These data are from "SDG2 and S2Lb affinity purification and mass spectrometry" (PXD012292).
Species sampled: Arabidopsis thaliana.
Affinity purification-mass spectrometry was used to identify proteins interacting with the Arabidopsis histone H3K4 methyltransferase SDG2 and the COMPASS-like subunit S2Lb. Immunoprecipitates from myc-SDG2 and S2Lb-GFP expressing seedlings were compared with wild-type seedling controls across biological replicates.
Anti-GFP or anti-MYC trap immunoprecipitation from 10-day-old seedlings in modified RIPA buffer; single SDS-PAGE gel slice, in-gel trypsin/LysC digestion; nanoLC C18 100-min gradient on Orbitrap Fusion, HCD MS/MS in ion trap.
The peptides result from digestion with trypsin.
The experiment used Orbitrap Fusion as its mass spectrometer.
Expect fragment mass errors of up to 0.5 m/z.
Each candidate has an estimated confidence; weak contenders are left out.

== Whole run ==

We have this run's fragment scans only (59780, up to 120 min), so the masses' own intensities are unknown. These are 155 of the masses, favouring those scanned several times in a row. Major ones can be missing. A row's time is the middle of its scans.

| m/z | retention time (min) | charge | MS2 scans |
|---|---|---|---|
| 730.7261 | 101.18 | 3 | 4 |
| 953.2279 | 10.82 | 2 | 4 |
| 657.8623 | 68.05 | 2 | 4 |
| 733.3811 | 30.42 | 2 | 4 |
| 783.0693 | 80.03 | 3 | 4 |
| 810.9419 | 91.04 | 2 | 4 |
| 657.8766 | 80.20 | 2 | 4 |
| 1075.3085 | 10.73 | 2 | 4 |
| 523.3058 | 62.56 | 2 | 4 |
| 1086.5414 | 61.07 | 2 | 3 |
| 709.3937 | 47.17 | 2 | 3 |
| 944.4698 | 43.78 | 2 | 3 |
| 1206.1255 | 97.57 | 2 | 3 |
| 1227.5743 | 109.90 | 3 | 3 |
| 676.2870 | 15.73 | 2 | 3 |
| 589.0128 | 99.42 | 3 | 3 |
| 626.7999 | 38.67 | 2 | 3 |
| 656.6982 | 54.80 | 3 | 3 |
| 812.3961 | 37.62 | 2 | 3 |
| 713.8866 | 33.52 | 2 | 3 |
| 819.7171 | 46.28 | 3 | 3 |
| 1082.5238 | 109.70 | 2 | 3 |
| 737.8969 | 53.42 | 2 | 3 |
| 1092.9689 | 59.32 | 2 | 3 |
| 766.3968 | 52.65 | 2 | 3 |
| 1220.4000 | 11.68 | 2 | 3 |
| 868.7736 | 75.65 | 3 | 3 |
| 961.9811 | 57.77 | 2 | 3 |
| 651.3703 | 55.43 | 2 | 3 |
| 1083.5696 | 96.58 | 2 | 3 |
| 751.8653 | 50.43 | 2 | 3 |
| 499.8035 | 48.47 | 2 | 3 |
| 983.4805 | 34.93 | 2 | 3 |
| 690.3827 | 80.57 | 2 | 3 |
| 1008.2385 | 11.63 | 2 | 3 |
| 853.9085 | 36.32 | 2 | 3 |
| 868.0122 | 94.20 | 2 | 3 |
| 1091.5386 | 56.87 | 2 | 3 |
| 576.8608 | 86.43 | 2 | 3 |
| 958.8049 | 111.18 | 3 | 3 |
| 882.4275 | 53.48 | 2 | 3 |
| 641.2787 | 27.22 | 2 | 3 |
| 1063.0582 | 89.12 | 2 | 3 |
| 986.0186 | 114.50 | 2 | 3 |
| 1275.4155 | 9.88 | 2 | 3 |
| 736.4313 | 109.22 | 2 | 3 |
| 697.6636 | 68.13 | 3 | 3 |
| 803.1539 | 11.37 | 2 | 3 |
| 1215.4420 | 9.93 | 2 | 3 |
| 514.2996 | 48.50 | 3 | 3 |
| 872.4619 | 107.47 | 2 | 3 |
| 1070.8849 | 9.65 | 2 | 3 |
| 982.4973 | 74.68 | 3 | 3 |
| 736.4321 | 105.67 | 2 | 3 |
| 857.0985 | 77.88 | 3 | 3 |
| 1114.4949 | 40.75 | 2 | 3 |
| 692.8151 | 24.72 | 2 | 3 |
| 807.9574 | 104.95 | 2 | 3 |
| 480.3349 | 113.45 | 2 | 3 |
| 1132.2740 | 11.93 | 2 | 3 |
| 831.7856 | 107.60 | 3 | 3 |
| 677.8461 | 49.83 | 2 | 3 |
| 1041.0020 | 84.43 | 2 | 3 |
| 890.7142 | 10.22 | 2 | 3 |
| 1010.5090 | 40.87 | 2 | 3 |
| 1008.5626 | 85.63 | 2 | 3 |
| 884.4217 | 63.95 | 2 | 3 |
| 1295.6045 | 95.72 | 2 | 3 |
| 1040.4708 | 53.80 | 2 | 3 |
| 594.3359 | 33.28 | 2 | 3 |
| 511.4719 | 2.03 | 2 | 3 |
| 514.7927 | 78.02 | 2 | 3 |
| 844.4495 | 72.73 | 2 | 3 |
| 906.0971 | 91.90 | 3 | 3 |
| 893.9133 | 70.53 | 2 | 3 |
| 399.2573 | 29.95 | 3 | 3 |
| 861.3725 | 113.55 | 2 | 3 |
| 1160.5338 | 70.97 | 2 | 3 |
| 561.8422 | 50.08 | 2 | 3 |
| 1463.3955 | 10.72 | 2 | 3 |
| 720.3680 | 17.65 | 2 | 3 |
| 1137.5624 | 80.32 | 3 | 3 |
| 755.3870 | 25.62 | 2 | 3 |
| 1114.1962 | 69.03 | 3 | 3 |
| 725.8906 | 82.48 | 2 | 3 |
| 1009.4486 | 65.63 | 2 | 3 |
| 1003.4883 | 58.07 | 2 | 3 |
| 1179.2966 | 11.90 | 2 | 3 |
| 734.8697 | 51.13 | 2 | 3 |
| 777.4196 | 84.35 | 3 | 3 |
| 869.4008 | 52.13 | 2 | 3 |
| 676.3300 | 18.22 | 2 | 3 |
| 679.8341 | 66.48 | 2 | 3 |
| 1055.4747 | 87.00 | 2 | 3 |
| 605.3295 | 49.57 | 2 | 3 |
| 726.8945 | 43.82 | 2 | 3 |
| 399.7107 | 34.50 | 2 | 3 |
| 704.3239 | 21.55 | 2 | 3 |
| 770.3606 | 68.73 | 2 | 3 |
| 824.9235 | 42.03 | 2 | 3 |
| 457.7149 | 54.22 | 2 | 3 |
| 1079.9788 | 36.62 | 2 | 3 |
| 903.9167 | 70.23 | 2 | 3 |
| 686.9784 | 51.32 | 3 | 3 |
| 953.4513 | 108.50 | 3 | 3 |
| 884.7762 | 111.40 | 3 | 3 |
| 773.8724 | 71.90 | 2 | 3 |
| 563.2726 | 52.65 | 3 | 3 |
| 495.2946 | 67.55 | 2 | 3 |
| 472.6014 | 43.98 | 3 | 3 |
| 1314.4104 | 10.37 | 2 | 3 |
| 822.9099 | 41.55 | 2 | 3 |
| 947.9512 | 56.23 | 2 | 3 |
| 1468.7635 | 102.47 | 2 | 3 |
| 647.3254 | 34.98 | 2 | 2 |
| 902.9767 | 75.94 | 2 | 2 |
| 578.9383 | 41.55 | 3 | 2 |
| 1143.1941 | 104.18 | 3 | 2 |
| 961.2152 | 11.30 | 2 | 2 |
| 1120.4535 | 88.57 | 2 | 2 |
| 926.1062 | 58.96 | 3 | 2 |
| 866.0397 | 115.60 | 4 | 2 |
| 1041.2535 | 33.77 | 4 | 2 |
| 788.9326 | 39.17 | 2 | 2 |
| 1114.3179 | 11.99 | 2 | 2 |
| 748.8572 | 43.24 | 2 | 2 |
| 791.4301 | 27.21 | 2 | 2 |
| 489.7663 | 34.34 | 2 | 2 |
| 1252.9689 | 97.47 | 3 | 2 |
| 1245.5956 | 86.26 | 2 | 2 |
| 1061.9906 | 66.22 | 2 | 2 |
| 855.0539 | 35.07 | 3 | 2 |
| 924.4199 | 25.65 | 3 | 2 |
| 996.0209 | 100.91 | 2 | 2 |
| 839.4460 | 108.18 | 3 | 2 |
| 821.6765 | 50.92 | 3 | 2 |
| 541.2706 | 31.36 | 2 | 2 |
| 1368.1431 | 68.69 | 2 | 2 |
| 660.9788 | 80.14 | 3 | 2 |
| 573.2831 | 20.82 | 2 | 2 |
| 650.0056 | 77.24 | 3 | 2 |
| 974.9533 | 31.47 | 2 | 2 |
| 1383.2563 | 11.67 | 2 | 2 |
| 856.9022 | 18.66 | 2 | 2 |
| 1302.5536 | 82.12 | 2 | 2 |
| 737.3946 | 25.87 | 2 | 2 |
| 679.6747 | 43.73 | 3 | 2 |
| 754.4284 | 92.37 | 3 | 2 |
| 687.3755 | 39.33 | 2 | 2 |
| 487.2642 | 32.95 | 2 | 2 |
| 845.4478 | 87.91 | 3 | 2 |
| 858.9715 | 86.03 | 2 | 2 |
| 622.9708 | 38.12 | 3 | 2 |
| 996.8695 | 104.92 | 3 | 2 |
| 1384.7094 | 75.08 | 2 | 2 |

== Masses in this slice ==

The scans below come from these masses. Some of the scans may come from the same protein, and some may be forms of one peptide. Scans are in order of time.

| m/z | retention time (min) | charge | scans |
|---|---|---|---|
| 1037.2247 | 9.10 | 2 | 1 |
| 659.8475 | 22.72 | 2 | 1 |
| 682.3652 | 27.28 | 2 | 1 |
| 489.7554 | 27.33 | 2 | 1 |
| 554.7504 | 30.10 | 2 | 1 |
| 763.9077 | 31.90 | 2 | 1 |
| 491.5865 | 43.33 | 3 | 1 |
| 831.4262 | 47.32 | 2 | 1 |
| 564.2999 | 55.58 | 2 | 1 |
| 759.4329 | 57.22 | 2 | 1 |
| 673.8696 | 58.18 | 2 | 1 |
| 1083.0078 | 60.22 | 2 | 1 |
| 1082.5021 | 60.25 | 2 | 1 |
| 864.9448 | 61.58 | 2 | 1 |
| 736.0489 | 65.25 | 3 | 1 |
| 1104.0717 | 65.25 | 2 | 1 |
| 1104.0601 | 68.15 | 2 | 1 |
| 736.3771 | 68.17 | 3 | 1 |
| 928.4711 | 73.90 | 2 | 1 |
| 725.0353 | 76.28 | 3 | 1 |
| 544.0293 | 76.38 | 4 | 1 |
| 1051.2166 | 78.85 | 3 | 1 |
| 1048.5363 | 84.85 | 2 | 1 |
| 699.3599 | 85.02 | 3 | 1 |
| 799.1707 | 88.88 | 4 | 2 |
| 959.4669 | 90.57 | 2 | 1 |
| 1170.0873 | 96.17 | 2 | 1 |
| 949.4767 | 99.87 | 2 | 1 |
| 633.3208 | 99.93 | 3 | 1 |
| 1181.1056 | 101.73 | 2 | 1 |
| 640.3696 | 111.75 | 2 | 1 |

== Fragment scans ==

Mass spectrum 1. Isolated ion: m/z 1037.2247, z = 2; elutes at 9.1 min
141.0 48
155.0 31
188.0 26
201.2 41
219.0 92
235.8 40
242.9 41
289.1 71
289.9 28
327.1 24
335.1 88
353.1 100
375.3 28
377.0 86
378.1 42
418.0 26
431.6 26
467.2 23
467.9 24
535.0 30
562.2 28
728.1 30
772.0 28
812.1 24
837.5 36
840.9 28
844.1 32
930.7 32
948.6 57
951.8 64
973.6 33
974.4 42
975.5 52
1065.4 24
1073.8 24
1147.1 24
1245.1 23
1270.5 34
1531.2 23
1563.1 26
Proposed sequence: unidentified

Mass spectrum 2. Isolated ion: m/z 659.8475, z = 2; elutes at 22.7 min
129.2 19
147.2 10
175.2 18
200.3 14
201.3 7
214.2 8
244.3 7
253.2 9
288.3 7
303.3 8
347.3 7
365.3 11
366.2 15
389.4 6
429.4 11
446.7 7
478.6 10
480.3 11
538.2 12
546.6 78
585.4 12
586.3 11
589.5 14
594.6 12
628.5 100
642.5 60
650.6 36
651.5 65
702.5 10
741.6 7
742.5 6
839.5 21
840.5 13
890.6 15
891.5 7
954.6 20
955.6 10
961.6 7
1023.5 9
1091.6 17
Proposed sequence: NIHDHLAETLR
Confidence: 0.99
Fragment assignments: 175.2 y1, 288.3 y2, 389.4 y3, 589.5 y5, 702.5 y6, 839.5 y7, 954.6 y8, 1091.6 y9, 546.6 y9^2, 365.3 b3, 480.3 b4, 347.3 b3-H2O, 200.3 a2, 650.6 prec-H2O^2, 840.5 y7 isotope, 955.6 y8 isotope

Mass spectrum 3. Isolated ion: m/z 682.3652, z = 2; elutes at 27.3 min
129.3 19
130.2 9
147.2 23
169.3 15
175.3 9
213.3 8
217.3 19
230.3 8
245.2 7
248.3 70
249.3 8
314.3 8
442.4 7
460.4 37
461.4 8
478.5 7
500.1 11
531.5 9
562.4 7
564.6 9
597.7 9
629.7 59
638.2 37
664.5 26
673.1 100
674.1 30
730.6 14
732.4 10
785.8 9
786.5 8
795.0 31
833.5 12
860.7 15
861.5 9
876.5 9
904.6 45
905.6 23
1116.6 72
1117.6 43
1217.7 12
Proposed sequence: IREYGITAPDTK
Confidence: 0.99
Fragment assignments: 147.2 y1, 248.3 y2, 460.4 y4, 531.5 y5, 562.4 b4, 732.4 b6, 833.5 b7, 904.6 b8, 1116.6 b10, 1217.7 b11, 230.3 y2-H2O, 442.4 y4-H2O, 876.5 a8, 673.1 prec-H2O^2, 461.4 y4 isotope, 905.6 b8 isotope, 1117.6 b10 isotope

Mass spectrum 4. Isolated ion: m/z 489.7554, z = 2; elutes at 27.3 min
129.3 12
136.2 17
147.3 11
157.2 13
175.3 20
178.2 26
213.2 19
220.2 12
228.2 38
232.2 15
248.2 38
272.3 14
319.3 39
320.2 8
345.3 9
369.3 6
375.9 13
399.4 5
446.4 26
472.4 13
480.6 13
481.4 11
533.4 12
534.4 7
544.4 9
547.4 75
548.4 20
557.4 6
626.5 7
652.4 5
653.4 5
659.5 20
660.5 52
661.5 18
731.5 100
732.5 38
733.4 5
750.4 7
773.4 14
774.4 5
Proposed sequence: SC[Carbamidomethyl]AITTLGR
Confidence: 0.99
Fragment assignments: 175.3 y1, 232.2 y2, 345.3 y3, 446.4 y4, 547.4 y5, 660.5 y6, 731.5 y7, 248.2 b2, 319.3 b3, 533.4 b5, 157.2 y1-H2O, 220.2 a2, 548.4 y5 isotope, 661.5 y6 isotope, 732.5 y7 isotope

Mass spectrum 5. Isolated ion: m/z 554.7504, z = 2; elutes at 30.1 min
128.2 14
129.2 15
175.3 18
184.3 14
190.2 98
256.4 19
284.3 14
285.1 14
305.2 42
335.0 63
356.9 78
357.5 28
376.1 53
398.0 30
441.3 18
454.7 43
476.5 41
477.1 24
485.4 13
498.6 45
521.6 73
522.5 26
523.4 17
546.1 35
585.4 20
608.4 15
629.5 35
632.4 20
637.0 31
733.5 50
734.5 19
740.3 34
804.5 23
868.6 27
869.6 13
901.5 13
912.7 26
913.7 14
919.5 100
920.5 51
Proposed sequence: [Acetyl]-M[Oxidation]DATEQSLR
Confidence: 0.99
Fragment assignments: 175.3 y1, 632.4 y5, 733.5 y6, 804.5 y7, 919.5 y8, 190.2 b1, 305.2 b2, 376.1 b3, 477.1 b4, 485.4 y4-H2O, 901.5 y8-H2O, 546.1 prec-H2O^2, 734.5 y6 isotope, 920.5 y8 isotope

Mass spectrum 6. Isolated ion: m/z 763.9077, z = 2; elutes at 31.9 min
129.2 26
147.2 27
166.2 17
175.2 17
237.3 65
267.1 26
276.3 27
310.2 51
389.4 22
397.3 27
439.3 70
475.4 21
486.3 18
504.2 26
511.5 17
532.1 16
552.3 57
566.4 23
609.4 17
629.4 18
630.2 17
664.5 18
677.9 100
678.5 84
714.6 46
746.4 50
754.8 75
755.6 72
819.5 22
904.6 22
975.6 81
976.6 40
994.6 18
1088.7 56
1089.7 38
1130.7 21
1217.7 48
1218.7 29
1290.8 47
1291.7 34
Proposed sequence: TAHELGVETTVIEK
Confidence: 0.99
Fragment assignments: 147.2 y1, 276.3 y2, 389.4 y3, 819.5 y7, 975.6 y9, 1088.7 y10, 1217.7 y11, 677.9 y12^2, 310.2 b3, 439.3 b4, 552.3 b5, 129.2 y1-H2O, 511.5 b10-H2O^2, 609.4 b6 or y11^2, 754.8 prec-H2O^2, 976.6 y9 isotope, 1089.7 y10 isotope, 1218.7 y11 isotope

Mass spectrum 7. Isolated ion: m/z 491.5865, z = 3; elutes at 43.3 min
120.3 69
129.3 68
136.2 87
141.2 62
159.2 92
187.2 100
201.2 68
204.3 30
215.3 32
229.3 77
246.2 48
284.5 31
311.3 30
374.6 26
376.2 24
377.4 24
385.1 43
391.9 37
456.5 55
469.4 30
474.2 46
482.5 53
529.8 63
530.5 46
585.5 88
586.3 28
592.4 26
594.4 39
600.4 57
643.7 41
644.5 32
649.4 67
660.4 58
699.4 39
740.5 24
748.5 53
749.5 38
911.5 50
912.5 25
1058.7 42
Proposed sequence: GEVEFYVC[Carbamidomethyl]TLKK
Confidence: 0.99
Fragment assignments: 649.4 y5, 748.5 y6, 374.6 y6^2, 911.5 y7, 456.5 y7^2, 1058.7 y8, 529.8 y8^2, 594.4 y9^2, 187.2 b2, 159.2 a2, 120.3 imm. F, 136.2 imm. Y, 912.5 y7 isotope

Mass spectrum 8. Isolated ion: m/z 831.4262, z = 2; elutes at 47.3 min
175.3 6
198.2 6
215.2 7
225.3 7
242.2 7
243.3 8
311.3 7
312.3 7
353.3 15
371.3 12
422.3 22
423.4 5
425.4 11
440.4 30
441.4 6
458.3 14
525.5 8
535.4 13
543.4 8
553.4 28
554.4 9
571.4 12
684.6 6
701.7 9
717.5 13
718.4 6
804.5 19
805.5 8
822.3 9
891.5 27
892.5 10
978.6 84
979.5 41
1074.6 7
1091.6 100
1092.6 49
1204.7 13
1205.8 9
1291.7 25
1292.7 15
Proposed sequence: ELQSIISSSGNGSLNR
Confidence: 0.99
Fragment assignments: 175.3 y1, 717.5 y7, 804.5 y8, 891.5 y9, 978.6 y10, 1091.6 y11, 1204.7 y12, 1291.7 y13, 243.3 b2, 371.3 b3, 458.3 b4, 571.4 b5, 684.6 b6, 1074.6 y11-NH3, 701.7 y14-H2O^2, 225.3 b2-H2O, 353.3 b3-H2O, 440.4 b4-H2O, 553.4 b5-H2O, 215.2 a2, 543.4 a5, 822.3 prec-H2O^2, 718.4 y7 isotope, 805.5 y8 isotope, 892.5 y9 isotope, 979.5 y10 isotope, 1092.6 y11 isotope, 1205.8 y12 isotope, 1292.7 y13 isotope

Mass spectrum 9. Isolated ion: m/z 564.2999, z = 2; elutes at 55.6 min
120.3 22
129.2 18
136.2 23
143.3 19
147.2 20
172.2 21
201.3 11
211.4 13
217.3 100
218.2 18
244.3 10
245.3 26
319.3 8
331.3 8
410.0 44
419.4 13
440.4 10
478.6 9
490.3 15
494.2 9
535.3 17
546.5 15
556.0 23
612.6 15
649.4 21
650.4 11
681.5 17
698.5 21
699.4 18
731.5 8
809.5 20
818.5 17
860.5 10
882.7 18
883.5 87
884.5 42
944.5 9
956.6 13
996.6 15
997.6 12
Proposed sequence: MLGQYGFLAK
Confidence: 0.99
Fragment assignments: 147.2 y1, 218.2 y2, 331.3 y3, 535.3 y5, 698.5 y6, 883.5 y8, 996.6 y9, 245.3 b2, 129.2 y1-H2O, 681.5 y6-NH3, 809.5 y7-NH3, 217.3 a2, 120.3 imm. F, 136.2 imm. Y, 884.5 y8 isotope, 997.6 y9 isotope

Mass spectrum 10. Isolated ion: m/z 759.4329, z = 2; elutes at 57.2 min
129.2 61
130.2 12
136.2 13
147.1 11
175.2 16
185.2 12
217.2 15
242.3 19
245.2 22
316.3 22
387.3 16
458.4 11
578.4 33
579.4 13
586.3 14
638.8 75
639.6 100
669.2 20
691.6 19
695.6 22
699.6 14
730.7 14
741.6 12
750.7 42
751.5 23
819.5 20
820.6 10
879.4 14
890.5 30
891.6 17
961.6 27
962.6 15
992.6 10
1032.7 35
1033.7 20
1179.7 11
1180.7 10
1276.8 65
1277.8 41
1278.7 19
Proposed sequence: KLPFAAAQIGQAFR
Confidence: 0.99
Fragment assignments: 175.2 y1, 578.4 y5, 691.6 y6, 819.5 y7, 890.5 y8, 961.6 y9, 1032.7 y10, 1179.7 y11, 1276.8 y12, 638.8 y12^2, 695.6 y13^2, 242.3 b2, 699.6 b7, 458.4 a4, 750.7 prec-H2O^2, 579.4 y5 isotope, 820.6 y7 isotope, 891.6 y8 isotope, 962.6 y9 isotope, 1033.7 y10 isotope, 1277.8 y12 isotope

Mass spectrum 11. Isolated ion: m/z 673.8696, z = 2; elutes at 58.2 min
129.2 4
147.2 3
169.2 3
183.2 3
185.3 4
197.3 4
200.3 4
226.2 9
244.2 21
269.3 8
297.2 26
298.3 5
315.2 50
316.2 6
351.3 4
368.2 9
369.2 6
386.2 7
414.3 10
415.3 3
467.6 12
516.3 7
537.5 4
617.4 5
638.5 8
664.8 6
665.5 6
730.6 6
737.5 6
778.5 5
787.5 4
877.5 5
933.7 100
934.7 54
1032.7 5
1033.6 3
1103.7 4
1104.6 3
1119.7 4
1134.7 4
Proposed sequence: ENAVPVVTGYLGK
Confidence: 0.99
Fragment assignments: 147.2 y1, 537.5 y5, 638.5 y6, 737.5 y7, 933.7 y9, 467.6 y9^2, 1032.7 y10, 1103.7 y11, 244.2 b2, 315.2 b3, 414.3 b4, 129.2 y1-H2O, 226.2 b2-H2O, 297.2 b3-H2O, 386.2 a4, 415.3 b4 isotope, 934.7 y9 isotope, 1033.6 y10 isotope, 1104.6 y11 isotope

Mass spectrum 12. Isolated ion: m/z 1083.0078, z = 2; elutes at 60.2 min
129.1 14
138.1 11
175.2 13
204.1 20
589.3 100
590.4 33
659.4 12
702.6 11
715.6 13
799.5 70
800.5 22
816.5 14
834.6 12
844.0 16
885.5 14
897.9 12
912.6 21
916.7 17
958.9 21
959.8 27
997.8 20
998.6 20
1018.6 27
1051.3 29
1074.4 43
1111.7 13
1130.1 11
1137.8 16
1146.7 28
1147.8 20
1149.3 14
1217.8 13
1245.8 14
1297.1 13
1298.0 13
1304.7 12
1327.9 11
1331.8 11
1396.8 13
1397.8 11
Proposed sequence: ATLDSEDTNASM[Oxidation]LPLPTEDK selected as M+1
Confidence: 0.90
Fragment assignments: 589.3 y5, 702.6 y6, 799.5 y7, 912.6 y8, 1146.7 y10, 1217.8 y11, 1331.8 y12, 1018.6 b10, 129.1 y1-H2O, 1074.4 prec-NH3^2, 590.4 y5 isotope, 800.5 y7 isotope, 1147.8 y10 isotope

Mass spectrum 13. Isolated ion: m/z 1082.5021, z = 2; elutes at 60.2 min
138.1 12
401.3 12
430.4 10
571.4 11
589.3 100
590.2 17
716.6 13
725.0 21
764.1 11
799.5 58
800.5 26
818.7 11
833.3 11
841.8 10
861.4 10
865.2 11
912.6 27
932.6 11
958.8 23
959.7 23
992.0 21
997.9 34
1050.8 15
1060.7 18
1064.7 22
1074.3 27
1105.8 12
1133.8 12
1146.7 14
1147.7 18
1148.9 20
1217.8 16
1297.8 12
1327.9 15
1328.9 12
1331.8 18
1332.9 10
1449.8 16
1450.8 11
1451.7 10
Proposed sequence: ATLDSEDTNASM[Oxidation]LPLPTEDK
Confidence: 0.90
Fragment assignments: 589.3 y5, 799.5 y7, 912.6 y8, 1146.7 y10, 1217.8 y11, 1331.8 y12, 401.3 b4, 571.4 y5-H2O, 590.2 y5 isotope, 800.5 y7 isotope, 1332.9 y12 isotope

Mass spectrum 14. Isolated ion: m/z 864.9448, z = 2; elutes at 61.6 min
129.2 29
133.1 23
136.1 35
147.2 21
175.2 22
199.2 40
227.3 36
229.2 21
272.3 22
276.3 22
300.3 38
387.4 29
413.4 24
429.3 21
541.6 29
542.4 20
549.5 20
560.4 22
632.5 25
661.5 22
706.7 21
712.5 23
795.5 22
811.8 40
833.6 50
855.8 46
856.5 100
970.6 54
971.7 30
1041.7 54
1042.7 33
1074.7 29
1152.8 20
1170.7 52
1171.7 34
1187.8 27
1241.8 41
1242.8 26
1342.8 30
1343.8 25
Proposed sequence: LLC[Carbamidomethyl]TAEANPQELLEK
Confidence: 0.99
Fragment assignments: 147.2 y1, 276.3 y2, 1041.7 y9, 1170.7 y10, 1241.8 y11, 1342.8 y12, 227.3 b2, 387.4 b3, 129.2 y1-H2O, 1152.8 y10-H2O, 199.2 a2, 970.6 y8 or b9, 855.8 prec-H2O^2, 1042.7 y9 isotope, 1171.7 y10 isotope, 1242.8 y11 isotope, 1343.8 y12 isotope

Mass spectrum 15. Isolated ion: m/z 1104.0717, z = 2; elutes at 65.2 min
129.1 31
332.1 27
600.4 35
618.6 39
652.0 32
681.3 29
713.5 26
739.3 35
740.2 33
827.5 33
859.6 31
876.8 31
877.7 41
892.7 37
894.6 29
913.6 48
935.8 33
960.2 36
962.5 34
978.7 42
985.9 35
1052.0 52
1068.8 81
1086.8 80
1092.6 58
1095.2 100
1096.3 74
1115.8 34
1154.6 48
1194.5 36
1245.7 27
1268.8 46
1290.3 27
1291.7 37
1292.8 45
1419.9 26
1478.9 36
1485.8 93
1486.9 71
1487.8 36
Proposed sequence: STVEKELQSIISSSGNGSLNR selected as M+1
Confidence: 0.70
Other candidates: something unlisted - 0.30
Fragment assignments: 978.7 y10, 1291.7 y13, 1419.9 y14, 960.2 y18^2, 1115.8 b10, 859.6 b17^2

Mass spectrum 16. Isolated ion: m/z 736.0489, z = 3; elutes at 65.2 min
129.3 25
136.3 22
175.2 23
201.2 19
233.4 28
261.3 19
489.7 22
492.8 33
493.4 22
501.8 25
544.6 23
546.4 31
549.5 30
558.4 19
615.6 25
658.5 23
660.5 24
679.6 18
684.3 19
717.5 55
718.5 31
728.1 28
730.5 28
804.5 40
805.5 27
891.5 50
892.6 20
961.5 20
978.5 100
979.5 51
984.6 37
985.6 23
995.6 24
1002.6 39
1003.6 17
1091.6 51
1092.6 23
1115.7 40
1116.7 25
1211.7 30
Compared with scan 8, this peptide measures about 544.29 Da heavier. Recurring here: that scan's y1, y7, y8, y9, y10 and y11. Shifted by that mass: that scan's b4 to 1002.6 (b9 here), b5 to 1115.7 (b10 here).
Proposed sequence: STVEKELQSIISSSGNGSLNR
Confidence: 0.99
Fragment assignments: 175.2 y1, 546.4 y5, 660.5 y6, 717.5 y7, 804.5 y8, 891.5 y9, 978.5 y10, 489.7 y10^2, 1091.6 y11, 1002.6 b9, 501.8 b9^2, 1115.7 b10, 558.4 b10^2, 658.5 b12^2, 961.5 y10-NH3, 984.6 b9-H2O, 549.5 b10-H2O^2, 1211.7 b11-NH3, 730.5 prec-H2O^3, 718.5 y7 isotope, 892.6 y9 isotope, 979.5 y10 isotope, 985.6 b9-H2O isotope, 1003.6 b9 isotope, 1092.6 y11 isotope, 1116.7 b10 isotope

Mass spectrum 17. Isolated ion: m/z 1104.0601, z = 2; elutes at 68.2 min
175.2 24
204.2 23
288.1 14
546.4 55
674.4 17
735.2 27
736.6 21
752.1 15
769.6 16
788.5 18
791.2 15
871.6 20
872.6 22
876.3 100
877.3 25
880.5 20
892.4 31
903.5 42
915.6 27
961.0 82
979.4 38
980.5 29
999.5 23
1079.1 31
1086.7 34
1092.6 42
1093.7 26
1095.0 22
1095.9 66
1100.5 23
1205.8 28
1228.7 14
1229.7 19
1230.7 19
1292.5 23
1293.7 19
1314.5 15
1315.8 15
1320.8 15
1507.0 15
Proposed sequence: STVEKELQSIISSSGN[Deamidated]GSLNR
Confidence: 0.95
Fragment assignments: 175.2 y1, 546.4 y5, 892.4 y9, 979.4 y10, 1092.6 y11, 1205.8 y12, 1292.5 y13, 961.0 y18^2, 288.1 b3, 674.4 b6, 915.6 b8, 1228.7 b11, 1315.8 b12, 903.5 b18^2, 788.5 y8-NH3, 769.6 b7-H2O, 1095.0 prec-H2O^2, 1095.9 prec-NH3^2, 980.5 y10 isotope, 1093.7 y11 isotope, 1293.7 y13 isotope

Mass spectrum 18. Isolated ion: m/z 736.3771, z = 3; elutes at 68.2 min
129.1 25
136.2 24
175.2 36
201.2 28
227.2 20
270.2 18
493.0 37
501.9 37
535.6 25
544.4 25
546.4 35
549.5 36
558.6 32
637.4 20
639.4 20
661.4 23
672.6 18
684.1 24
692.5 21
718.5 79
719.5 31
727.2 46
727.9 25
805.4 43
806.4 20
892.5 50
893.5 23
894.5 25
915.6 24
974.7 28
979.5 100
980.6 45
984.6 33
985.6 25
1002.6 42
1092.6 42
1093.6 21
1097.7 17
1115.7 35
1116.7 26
Same neutral mass as scan 17, in a different charge state and at about the same time. Shared peaks include scan 17's b8, y1, y5, y9, y10 and y11.
Proposed sequence: STVEKELQSIISSSGN[Deamidated]GSLNR
Confidence: 0.90
Other candidates: STVEKELQSIISSSGNGSLN[Deamidated]R - 0.05
Positional isomers that this scan does not fully resolve.
Fragment assignments for the leading candidate: 175.2 y1, 546.4 y5, 661.4 y6, 718.5 y7, 805.4 y8, 892.5 y9, 979.5 y10, 1092.6 y11, 915.6 b8, 1002.6 b9, 501.9 b9^2, 1115.7 b10, 558.6 b10^2, 270.2 b3-H2O, 984.6 b9-H2O, 1097.7 b10-H2O, 549.5 b10-H2O^2, 894.5 b18-H2O^2, 974.7 a9, 719.5 y7 isotope, 806.4 y8 isotope, 893.5 y9 isotope, 980.6 y10 isotope, 985.6 b9-H2O isotope, 1093.6 y11 isotope, 1116.7 b10 isotope

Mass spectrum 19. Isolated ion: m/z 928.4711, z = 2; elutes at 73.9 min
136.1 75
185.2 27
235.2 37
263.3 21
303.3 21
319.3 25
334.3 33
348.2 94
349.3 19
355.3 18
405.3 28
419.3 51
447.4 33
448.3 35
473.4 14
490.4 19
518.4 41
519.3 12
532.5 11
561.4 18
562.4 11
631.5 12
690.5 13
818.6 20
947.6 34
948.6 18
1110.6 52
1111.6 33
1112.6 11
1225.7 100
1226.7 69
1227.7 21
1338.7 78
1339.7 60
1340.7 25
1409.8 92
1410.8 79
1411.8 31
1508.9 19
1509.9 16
Proposed sequence: LAYVALDYEQELETAK
Confidence: 0.99
Fragment assignments: 319.3 y3, 448.3 y4, 561.4 y5, 690.5 y6, 818.6 y7, 947.6 y8, 1110.6 y9, 1225.7 y10, 1338.7 y11, 1409.8 y12, 1508.9 y13, 185.2 b2, 348.2 b3, 447.4 b4, 518.4 b5, 631.5 b6, 419.3 a4, 490.4 a5, 136.1 imm. Y, 519.3 b5 isotope, 948.6 y8 isotope, 1111.6 y9 isotope, 1226.7 y10 isotope, 1339.7 y11 isotope, 1410.8 y12 isotope, 1509.9 y13 isotope

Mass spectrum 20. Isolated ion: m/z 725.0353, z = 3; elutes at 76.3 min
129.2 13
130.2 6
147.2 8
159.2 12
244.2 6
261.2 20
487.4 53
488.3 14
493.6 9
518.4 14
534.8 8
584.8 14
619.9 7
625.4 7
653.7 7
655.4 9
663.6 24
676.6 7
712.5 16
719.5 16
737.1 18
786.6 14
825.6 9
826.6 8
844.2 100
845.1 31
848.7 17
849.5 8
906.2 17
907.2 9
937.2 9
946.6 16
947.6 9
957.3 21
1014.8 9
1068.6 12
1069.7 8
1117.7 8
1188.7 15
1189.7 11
Proposed sequence: VREFTLAEIEHFVDPENK
Confidence: 0.90
Fragment assignments: 147.2 y1, 261.2 y2, 487.4 y4, 848.7 y7, 493.6 y8^2, 946.6 b8, 1188.7 b10, 663.6 b11^2, 737.1 b12^2, 786.6 b13^2, 844.2 b14^2, 957.3 b16^2, 676.6 b17^3, 719.5 prec-H2O^3, 488.3 y4 isotope, 849.5 y7 isotope, 947.6 b8 isotope, 1189.7 b10 isotope

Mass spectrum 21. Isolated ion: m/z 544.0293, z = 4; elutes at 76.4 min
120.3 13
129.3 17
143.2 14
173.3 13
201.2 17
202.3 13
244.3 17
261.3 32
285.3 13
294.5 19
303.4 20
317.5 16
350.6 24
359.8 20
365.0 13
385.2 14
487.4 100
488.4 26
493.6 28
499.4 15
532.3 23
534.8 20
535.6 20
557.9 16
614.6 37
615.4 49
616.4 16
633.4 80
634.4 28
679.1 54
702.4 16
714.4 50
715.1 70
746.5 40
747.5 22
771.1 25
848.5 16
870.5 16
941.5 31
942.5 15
The same neutral mass as scan 20, in a different charge state and at about the same time. Recurring here: scan 20's y2, y4, y7 and y8^2.
Proposed sequence: VREFTLAEIEHFVDPENK
Confidence: 0.99
Fragment assignments: 261.3 y2, 487.4 y4, 848.5 y7, 493.6 y8^2, 557.9 y9^2, 614.6 y10^2, 679.1 y11^2, 714.4 y12^2, 771.1 y13^2, 385.2 b3, 532.3 b4, 633.4 b5, 317.5 b5^2, 746.5 b6, 615.4 b5-H2O, 488.4 y4 isotope, 634.4 b5 isotope, 747.5 b6 isotope

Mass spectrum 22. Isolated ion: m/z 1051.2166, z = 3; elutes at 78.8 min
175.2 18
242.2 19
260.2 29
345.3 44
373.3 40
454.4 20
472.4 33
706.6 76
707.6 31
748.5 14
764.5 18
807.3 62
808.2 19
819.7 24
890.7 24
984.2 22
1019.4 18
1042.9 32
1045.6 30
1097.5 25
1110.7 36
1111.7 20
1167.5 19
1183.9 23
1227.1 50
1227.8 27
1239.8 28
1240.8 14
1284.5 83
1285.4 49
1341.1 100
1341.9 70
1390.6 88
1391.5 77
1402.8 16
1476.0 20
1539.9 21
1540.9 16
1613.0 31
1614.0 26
Proposed sequence: TTGIVLDSGDGVSHTVPIYEGYALPHAILR
Confidence: 0.90
Other candidates: TTGIVLDSGDGVSHTVPIYEGFSLPHAILR - 0.10
The fragments do not clearly separate these candidates.
Fragment assignments for the leading candidate: 175.2 y1, 706.6 y6, 819.7 y7, 890.7 y8, 1110.7 y10, 1239.8 y11, 1402.8 y12, 1613.0 y14, 807.3 y14^2, 1019.4 y18^2, 1097.5 y20^2, 1227.1 y23^2, 1284.5 y24^2, 1390.6 y26^2, 984.2 y28^3, 260.2 b3, 373.3 b4, 1539.9 b16, 1167.5 b23^2, 242.2 b3-H2O, 345.3 a4, 454.4 y4-H2O or b5-H2O, 472.4 y4 or b5, 1341.1 y25^2 or b26^2, 1045.6 prec-H2O^3, 707.6 y6 isotope, 1111.7 y10 isotope, 1240.8 y11 isotope, 1540.9 b16 isotope, 1614.0 y14 isotope

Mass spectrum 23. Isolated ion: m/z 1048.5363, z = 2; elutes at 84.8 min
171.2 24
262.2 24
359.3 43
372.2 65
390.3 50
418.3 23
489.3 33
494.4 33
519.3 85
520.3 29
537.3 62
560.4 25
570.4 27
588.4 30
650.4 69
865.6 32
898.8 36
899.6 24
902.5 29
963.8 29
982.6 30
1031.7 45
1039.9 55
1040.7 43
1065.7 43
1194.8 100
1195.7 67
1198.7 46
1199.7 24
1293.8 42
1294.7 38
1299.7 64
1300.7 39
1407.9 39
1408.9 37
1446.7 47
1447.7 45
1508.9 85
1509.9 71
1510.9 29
Proposed sequence: AVTC[Carbamidomethyl]GVTNVESIEELSFIK
Confidence: 0.99
Fragment assignments: 494.4 y4, 865.6 y7, 1065.7 y9, 1194.8 y10, 1293.8 y11, 1407.9 y12, 1508.9 y13, 963.8 y17^2, 171.2 b2, 489.3 b5, 588.4 b6, 902.5 b9, 1031.7 b10, 570.4 b6-H2O, 560.4 a6, 1039.9 prec-H2O^2, 1195.7 y10 isotope, 1294.7 y11 isotope, 1408.9 y12 isotope, 1509.9 y13 isotope

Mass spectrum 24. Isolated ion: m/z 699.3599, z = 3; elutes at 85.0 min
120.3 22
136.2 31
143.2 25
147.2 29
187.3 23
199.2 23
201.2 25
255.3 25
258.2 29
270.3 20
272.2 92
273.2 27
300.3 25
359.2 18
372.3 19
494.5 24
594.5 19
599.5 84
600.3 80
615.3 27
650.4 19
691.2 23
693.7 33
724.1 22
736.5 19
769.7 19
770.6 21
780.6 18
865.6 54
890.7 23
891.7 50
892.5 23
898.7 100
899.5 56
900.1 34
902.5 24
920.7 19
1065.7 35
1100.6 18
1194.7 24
The same neutral mass as scan 23, in a different charge state and at about the same time. The peaks in common include scan 23's b9, y4, y7, y9 and y10.
Proposed sequence: AVTC[Carbamidomethyl]GVTNVESIEELSFIK
Confidence: 0.90
Fragment assignments: 147.2 y1, 494.5 y4, 736.5 y6, 865.6 y7, 1065.7 y9, 1194.7 y10, 272.2 b3, 902.5 b9, 1100.6 b11-H2O, 143.2 a2, 693.7 prec-H2O^3, 120.3 imm. F

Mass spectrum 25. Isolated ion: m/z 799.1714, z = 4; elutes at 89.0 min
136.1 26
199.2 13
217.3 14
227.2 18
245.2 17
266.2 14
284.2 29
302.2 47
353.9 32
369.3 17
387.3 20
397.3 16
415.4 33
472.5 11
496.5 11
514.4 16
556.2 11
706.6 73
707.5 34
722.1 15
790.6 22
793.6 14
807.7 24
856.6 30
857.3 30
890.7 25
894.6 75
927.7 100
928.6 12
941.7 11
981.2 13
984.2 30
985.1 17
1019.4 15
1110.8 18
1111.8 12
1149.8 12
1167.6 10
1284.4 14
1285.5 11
Proposed sequence: [Acetyl]-TTGIVLDSGDGVSHTVPIYEGYALPHAILR
Confidence: 0.40
Other candidates: something unlisted - 0.60
Fragment assignments: 472.5 y4, 706.6 y6, 353.9 y6^2, 890.7 y8, 1110.8 y10, 556.2 y10^2, 856.6 y15^2, 1019.4 y18^2, 894.6 y25^3, 984.2 y28^3, 245.2 b2, 302.2 b3, 415.4 b4, 514.4 b5, 227.2 b2-H2O, 284.2 b3-H2O, 397.3 b4-H2O, 496.5 b5-H2O, 217.3 a2, 387.3 a4, 1284.4 y24^2 or b25-H2O^2, 136.1 imm. Y, 707.5 y6 isotope, 1111.8 y10 isotope

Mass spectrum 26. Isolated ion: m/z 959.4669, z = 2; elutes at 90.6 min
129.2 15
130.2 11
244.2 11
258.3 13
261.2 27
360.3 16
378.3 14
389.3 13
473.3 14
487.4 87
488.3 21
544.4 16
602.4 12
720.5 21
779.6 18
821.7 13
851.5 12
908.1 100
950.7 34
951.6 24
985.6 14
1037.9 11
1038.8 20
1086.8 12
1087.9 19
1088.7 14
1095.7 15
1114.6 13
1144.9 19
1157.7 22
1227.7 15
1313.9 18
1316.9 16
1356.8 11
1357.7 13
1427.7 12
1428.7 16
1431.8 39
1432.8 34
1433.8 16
Compared with scan 21, this peptide measures about 255.17 Da lighter. Recurring here: scan 21's y2 and y4. Moved by the same mass: that scan's b5 to 378.3 (b3 here).
Proposed sequence: EFTLAEIEHFVDPENK
Confidence: 0.99
Fragment assignments: 261.2 y2, 487.4 y4, 602.4 y5, 985.6 y8, 1114.6 y9, 1227.7 y10, 1356.8 y11, 1427.7 y12, 821.7 y14^2, 378.3 b3, 1431.8 b12, 129.2 y1-H2O, 244.2 y2-NH3, 360.3 b3-H2O, 473.3 b4-H2O, 544.4 b5-H2O, 950.7 prec-H2O^2, 488.3 y4 isotope, 1432.8 b12 isotope

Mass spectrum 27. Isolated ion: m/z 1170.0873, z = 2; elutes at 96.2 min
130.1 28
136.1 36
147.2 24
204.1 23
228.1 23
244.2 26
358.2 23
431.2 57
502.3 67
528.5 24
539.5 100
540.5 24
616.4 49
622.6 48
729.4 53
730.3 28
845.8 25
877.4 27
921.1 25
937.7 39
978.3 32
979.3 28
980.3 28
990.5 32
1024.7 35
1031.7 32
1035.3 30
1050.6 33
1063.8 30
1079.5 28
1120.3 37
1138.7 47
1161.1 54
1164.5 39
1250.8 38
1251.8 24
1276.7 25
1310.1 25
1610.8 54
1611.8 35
Proposed sequence: M[Oxidation]ADDAELDLVILSPDADPPVVK
Confidence: 0.90
Fragment assignments: 147.2 y1, 539.5 y5, 937.7 y9, 1024.7 y10, 1250.8 y12, 877.4 b8, 990.5 b9, 130.1 y1-NH3, 228.1 y2-H2O, 431.2 b4-H2O, 502.3 b5-H2O, 1161.1 prec-H2O^2, 540.5 y5 isotope, 1251.8 y12 isotope

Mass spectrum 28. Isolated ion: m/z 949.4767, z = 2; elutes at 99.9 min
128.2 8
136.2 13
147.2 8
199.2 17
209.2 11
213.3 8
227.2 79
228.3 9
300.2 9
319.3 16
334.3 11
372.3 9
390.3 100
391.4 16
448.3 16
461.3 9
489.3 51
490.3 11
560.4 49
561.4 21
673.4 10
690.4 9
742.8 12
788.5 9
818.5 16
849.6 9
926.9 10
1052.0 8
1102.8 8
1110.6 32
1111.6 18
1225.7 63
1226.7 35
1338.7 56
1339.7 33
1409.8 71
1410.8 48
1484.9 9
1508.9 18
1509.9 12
Against scan 19, the neutral mass is about 42.01 Da heavier. Shared peaks include that scan's y5, y6, y7, y9, y10, y11, y12 and y13. Shifted by that mass: that scan's b2 to 227.2, b3 to 390.3, b4 to 489.3, b5 to 560.4, b6 to 673.4.
Proposed sequence: [Acetyl]-LAYVALDYEQELETAK
Confidence: 0.85
Other candidates: something unlisted - 0.15
Fragment assignments: 147.2 y1, 319.3 y3, 448.3 y4, 561.4 y5, 690.4 y6, 818.5 y7, 1110.6 y9, 1225.7 y10, 1338.7 y11, 1409.8 y12, 1508.9 y13, 227.2 b2, 390.3 b3, 489.3 b4, 560.4 b5, 673.4 b6, 788.5 b7, 209.2 b2-H2O, 372.3 b3-H2O, 128.2 a1, 199.2 a2, 461.3 a4, 136.2 imm. Y, 391.4 b3 isotope, 490.3 b4 isotope, 1111.6 y9 isotope, 1226.7 y10 isotope, 1339.7 y11 isotope, 1410.8 y12 isotope, 1509.9 y13 isotope

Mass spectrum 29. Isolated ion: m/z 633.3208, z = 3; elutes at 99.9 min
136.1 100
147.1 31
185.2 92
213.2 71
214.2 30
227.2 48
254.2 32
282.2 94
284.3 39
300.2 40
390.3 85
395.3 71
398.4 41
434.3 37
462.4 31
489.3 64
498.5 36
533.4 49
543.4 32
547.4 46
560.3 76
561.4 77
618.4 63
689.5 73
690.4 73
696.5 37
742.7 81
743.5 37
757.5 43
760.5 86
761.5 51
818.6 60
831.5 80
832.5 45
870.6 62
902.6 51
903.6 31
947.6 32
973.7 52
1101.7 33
The same neutral mass as scan 28, at another charge and at about the same time. Shared peaks include scan 28's b2, b3, b4, b5, y1, y5, y6 and y7.
Proposed sequence: [Acetyl]-LAYVALDYEQELETAK
Confidence: 0.90
Fragment assignments: 147.1 y1, 561.4 y5, 690.4 y6, 818.6 y7, 947.6 y8, 227.2 b2, 390.3 b3, 489.3 b4, 560.3 b5, 136.1 imm. Y

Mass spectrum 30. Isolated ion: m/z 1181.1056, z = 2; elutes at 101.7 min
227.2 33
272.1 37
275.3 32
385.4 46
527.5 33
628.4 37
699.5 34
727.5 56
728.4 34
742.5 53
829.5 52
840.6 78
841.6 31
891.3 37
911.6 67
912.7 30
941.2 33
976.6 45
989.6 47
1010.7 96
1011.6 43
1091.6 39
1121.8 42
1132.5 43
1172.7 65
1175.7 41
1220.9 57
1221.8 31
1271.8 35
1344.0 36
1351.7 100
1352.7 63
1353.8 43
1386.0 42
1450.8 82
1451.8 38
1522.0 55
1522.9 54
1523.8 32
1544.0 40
Proposed sequence: AAELKDVLAVMEDFSPEQLGAK
Confidence: 0.99
Fragment assignments: 275.3 y3, 742.5 y7, 829.5 y8, 976.6 y9, 1091.6 y10, 1220.9 y11, 1351.7 y12, 1450.8 y13, 1522.0 y14, 272.1 b3, 385.4 b4, 628.4 b6, 727.5 b7, 840.6 b8, 911.6 b9, 1010.7 b10, 728.4 b7 isotope, 841.6 b8 isotope, 912.7 b9 isotope, 1011.6 b10 isotope, 1221.8 y11 isotope, 1352.7 y12 isotope, 1451.8 y13 isotope, 1522.9 y14 isotope

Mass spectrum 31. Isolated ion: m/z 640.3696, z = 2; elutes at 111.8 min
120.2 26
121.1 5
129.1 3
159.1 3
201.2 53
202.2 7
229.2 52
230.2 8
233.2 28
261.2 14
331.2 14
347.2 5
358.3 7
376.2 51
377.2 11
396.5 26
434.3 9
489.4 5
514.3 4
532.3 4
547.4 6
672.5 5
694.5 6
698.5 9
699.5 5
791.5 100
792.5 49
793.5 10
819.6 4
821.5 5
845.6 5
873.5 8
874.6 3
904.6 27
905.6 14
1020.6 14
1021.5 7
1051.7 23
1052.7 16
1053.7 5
Proposed sequence: DLFLPFISSLK
Confidence: 0.99
Fragment assignments: 347.2 y3, 434.3 y4, 547.4 y5, 694.5 y6, 791.5 y7, 396.5 y7^2, 904.6 y8, 1051.7 y9, 229.2 b2, 376.2 b3, 489.4 b4, 1020.6 b9, 129.1 y1-H2O, 358.3 b3-H2O, 201.2 a2, 120.2 imm. F, 377.2 b3 isotope, 792.5 y7 isotope, 905.6 y8 isotope, 1021.5 b9 isotope, 1052.7 y9 isotope

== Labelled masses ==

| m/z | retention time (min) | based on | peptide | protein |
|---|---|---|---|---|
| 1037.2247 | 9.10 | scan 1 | no label | - |
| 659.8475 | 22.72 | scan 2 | NIHDHLAETLR | SEOB |
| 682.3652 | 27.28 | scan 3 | IREYGITAPDTK | At1g29880 |
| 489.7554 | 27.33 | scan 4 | SC[Carbamidomethyl]AITTLGR | AK2 |
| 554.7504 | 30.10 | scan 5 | [Acetyl]-M[Oxidation]DATEQSLR | At1g29880 |
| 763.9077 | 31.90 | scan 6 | TAHELGVETTVIEK | AK2 |
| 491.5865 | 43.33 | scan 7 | GEVEFYVC[Carbamidomethyl]TLKK | At1g29880 |
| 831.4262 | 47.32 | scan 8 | ELQSIISSSGNGSLNR | At1g29880 |
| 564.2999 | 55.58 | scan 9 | MLGQYGFLAK | AK2 (or a close relative) |
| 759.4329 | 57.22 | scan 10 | KLPFAAAQIGQAFR | At1g29880 |
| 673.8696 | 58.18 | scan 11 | ENAVPVVTGYLGK | AK2 |
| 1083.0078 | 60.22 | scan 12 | ATLDSEDTNASM[Oxidation]LPLPTEDK selected as M+1 | SEOB |
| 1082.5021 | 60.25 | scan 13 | ATLDSEDTNASM[Oxidation]LPLPTEDK | SEOB |
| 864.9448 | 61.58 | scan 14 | LLC[Carbamidomethyl]TAEANPQELLEK | hypothetical protein (A0A178UYG0) |
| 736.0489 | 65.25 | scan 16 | STVEKELQSIISSSGNGSLNR | At1g29880 |
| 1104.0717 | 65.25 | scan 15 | STVEKELQSIISSSGNGSLNR selected as M+1 (uncertain) | At1g29880, if the peptide is right |
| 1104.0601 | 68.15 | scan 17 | STVEKELQSIISSSGN[Deamidated]GSLNR | At1g29880 |
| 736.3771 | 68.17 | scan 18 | STVEKELQSIISSSGN[Deamidated]GSLNR (site uncertain) | At1g29880 |
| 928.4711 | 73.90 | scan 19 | LAYVALDYEQELETAK | ACT7 |
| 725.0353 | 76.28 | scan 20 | VREFTLAEIEHFVDPENK | At1g29880 |
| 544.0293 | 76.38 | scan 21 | VREFTLAEIEHFVDPENK | At1g29880 |
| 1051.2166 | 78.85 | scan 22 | TTGIVLDSGDGVSHTVPIYEGYALPHAILR | ACT7 (or a close relative) |
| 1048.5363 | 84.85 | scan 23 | AVTC[Carbamidomethyl]GVTNVESIEELSFIK | AK2 |
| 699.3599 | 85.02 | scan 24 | AVTC[Carbamidomethyl]GVTNVESIEELSFIK | AK2 |
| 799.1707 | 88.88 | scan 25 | [Acetyl]-TTGIVLDSGDGVSHTVPIYEGYALPHAILR (only a guess) | ACT7 (or a close relative), if the peptide is right |
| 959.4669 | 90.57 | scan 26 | EFTLAEIEHFVDPENK | At1g29880 |
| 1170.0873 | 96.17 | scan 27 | M[Oxidation]ADDAELDLVILSPDADPPVVK | IF3-2 |
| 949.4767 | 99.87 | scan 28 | [Acetyl]-LAYVALDYEQELETAK | ACT7 |
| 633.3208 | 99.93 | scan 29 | [Acetyl]-LAYVALDYEQELETAK | ACT7 |
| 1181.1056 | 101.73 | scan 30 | AAELKDVLAVMEDFSPEQLGAK | At1g29880 |
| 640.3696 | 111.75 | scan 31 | DLFLPFISSLK | hypothetical protein (A0A178UYG0) |

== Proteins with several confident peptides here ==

- Scans 2, 12 and 13: 2 peptides of Protein SIEVE ELEMENT OCCLUSION B (SEOB, Q9SS87). These scans cover residues 74-93 and 284-294 of its 740 residues.
- Scans 3, 5, 7, 8, 10, 16, 17, 18, 20, 21, 26 and 30: 9 peptides of Glycine--tRNA ligase, mitochondrial 1 (At1g29880, O23627). These scans cover residues 40-48, 93-113, 233-266, 315-328, 340-357 and 535-546 of its 729 residues. Scan 15 may belong here too.
- Scans 4, 6, 9, 11, 23 and 24: 5 peptides of Aspartokinase 2, chloroplastic (AK2, O23653). These scans cover residues 135-153, 159-172, 261-273, 277-285 and 406-415 of its 544 residues. 1 of the peptides could also come from a close relative.
- Scans 14 and 31: 2 peptides of hypothetical protein (AXX17_At4g34950, A0A178UYG0). These scans cover residues 280-290 and 422-436 of its 497 residues.
- Scans 19, 22, 28 and 29: 2 peptides of Actin-7 (ACT7, P53492). These scans cover residues 150-179 and 218-233 of its 377 residues. 1 of the peptides could also come from a close relative. Scan 25 may belong here too.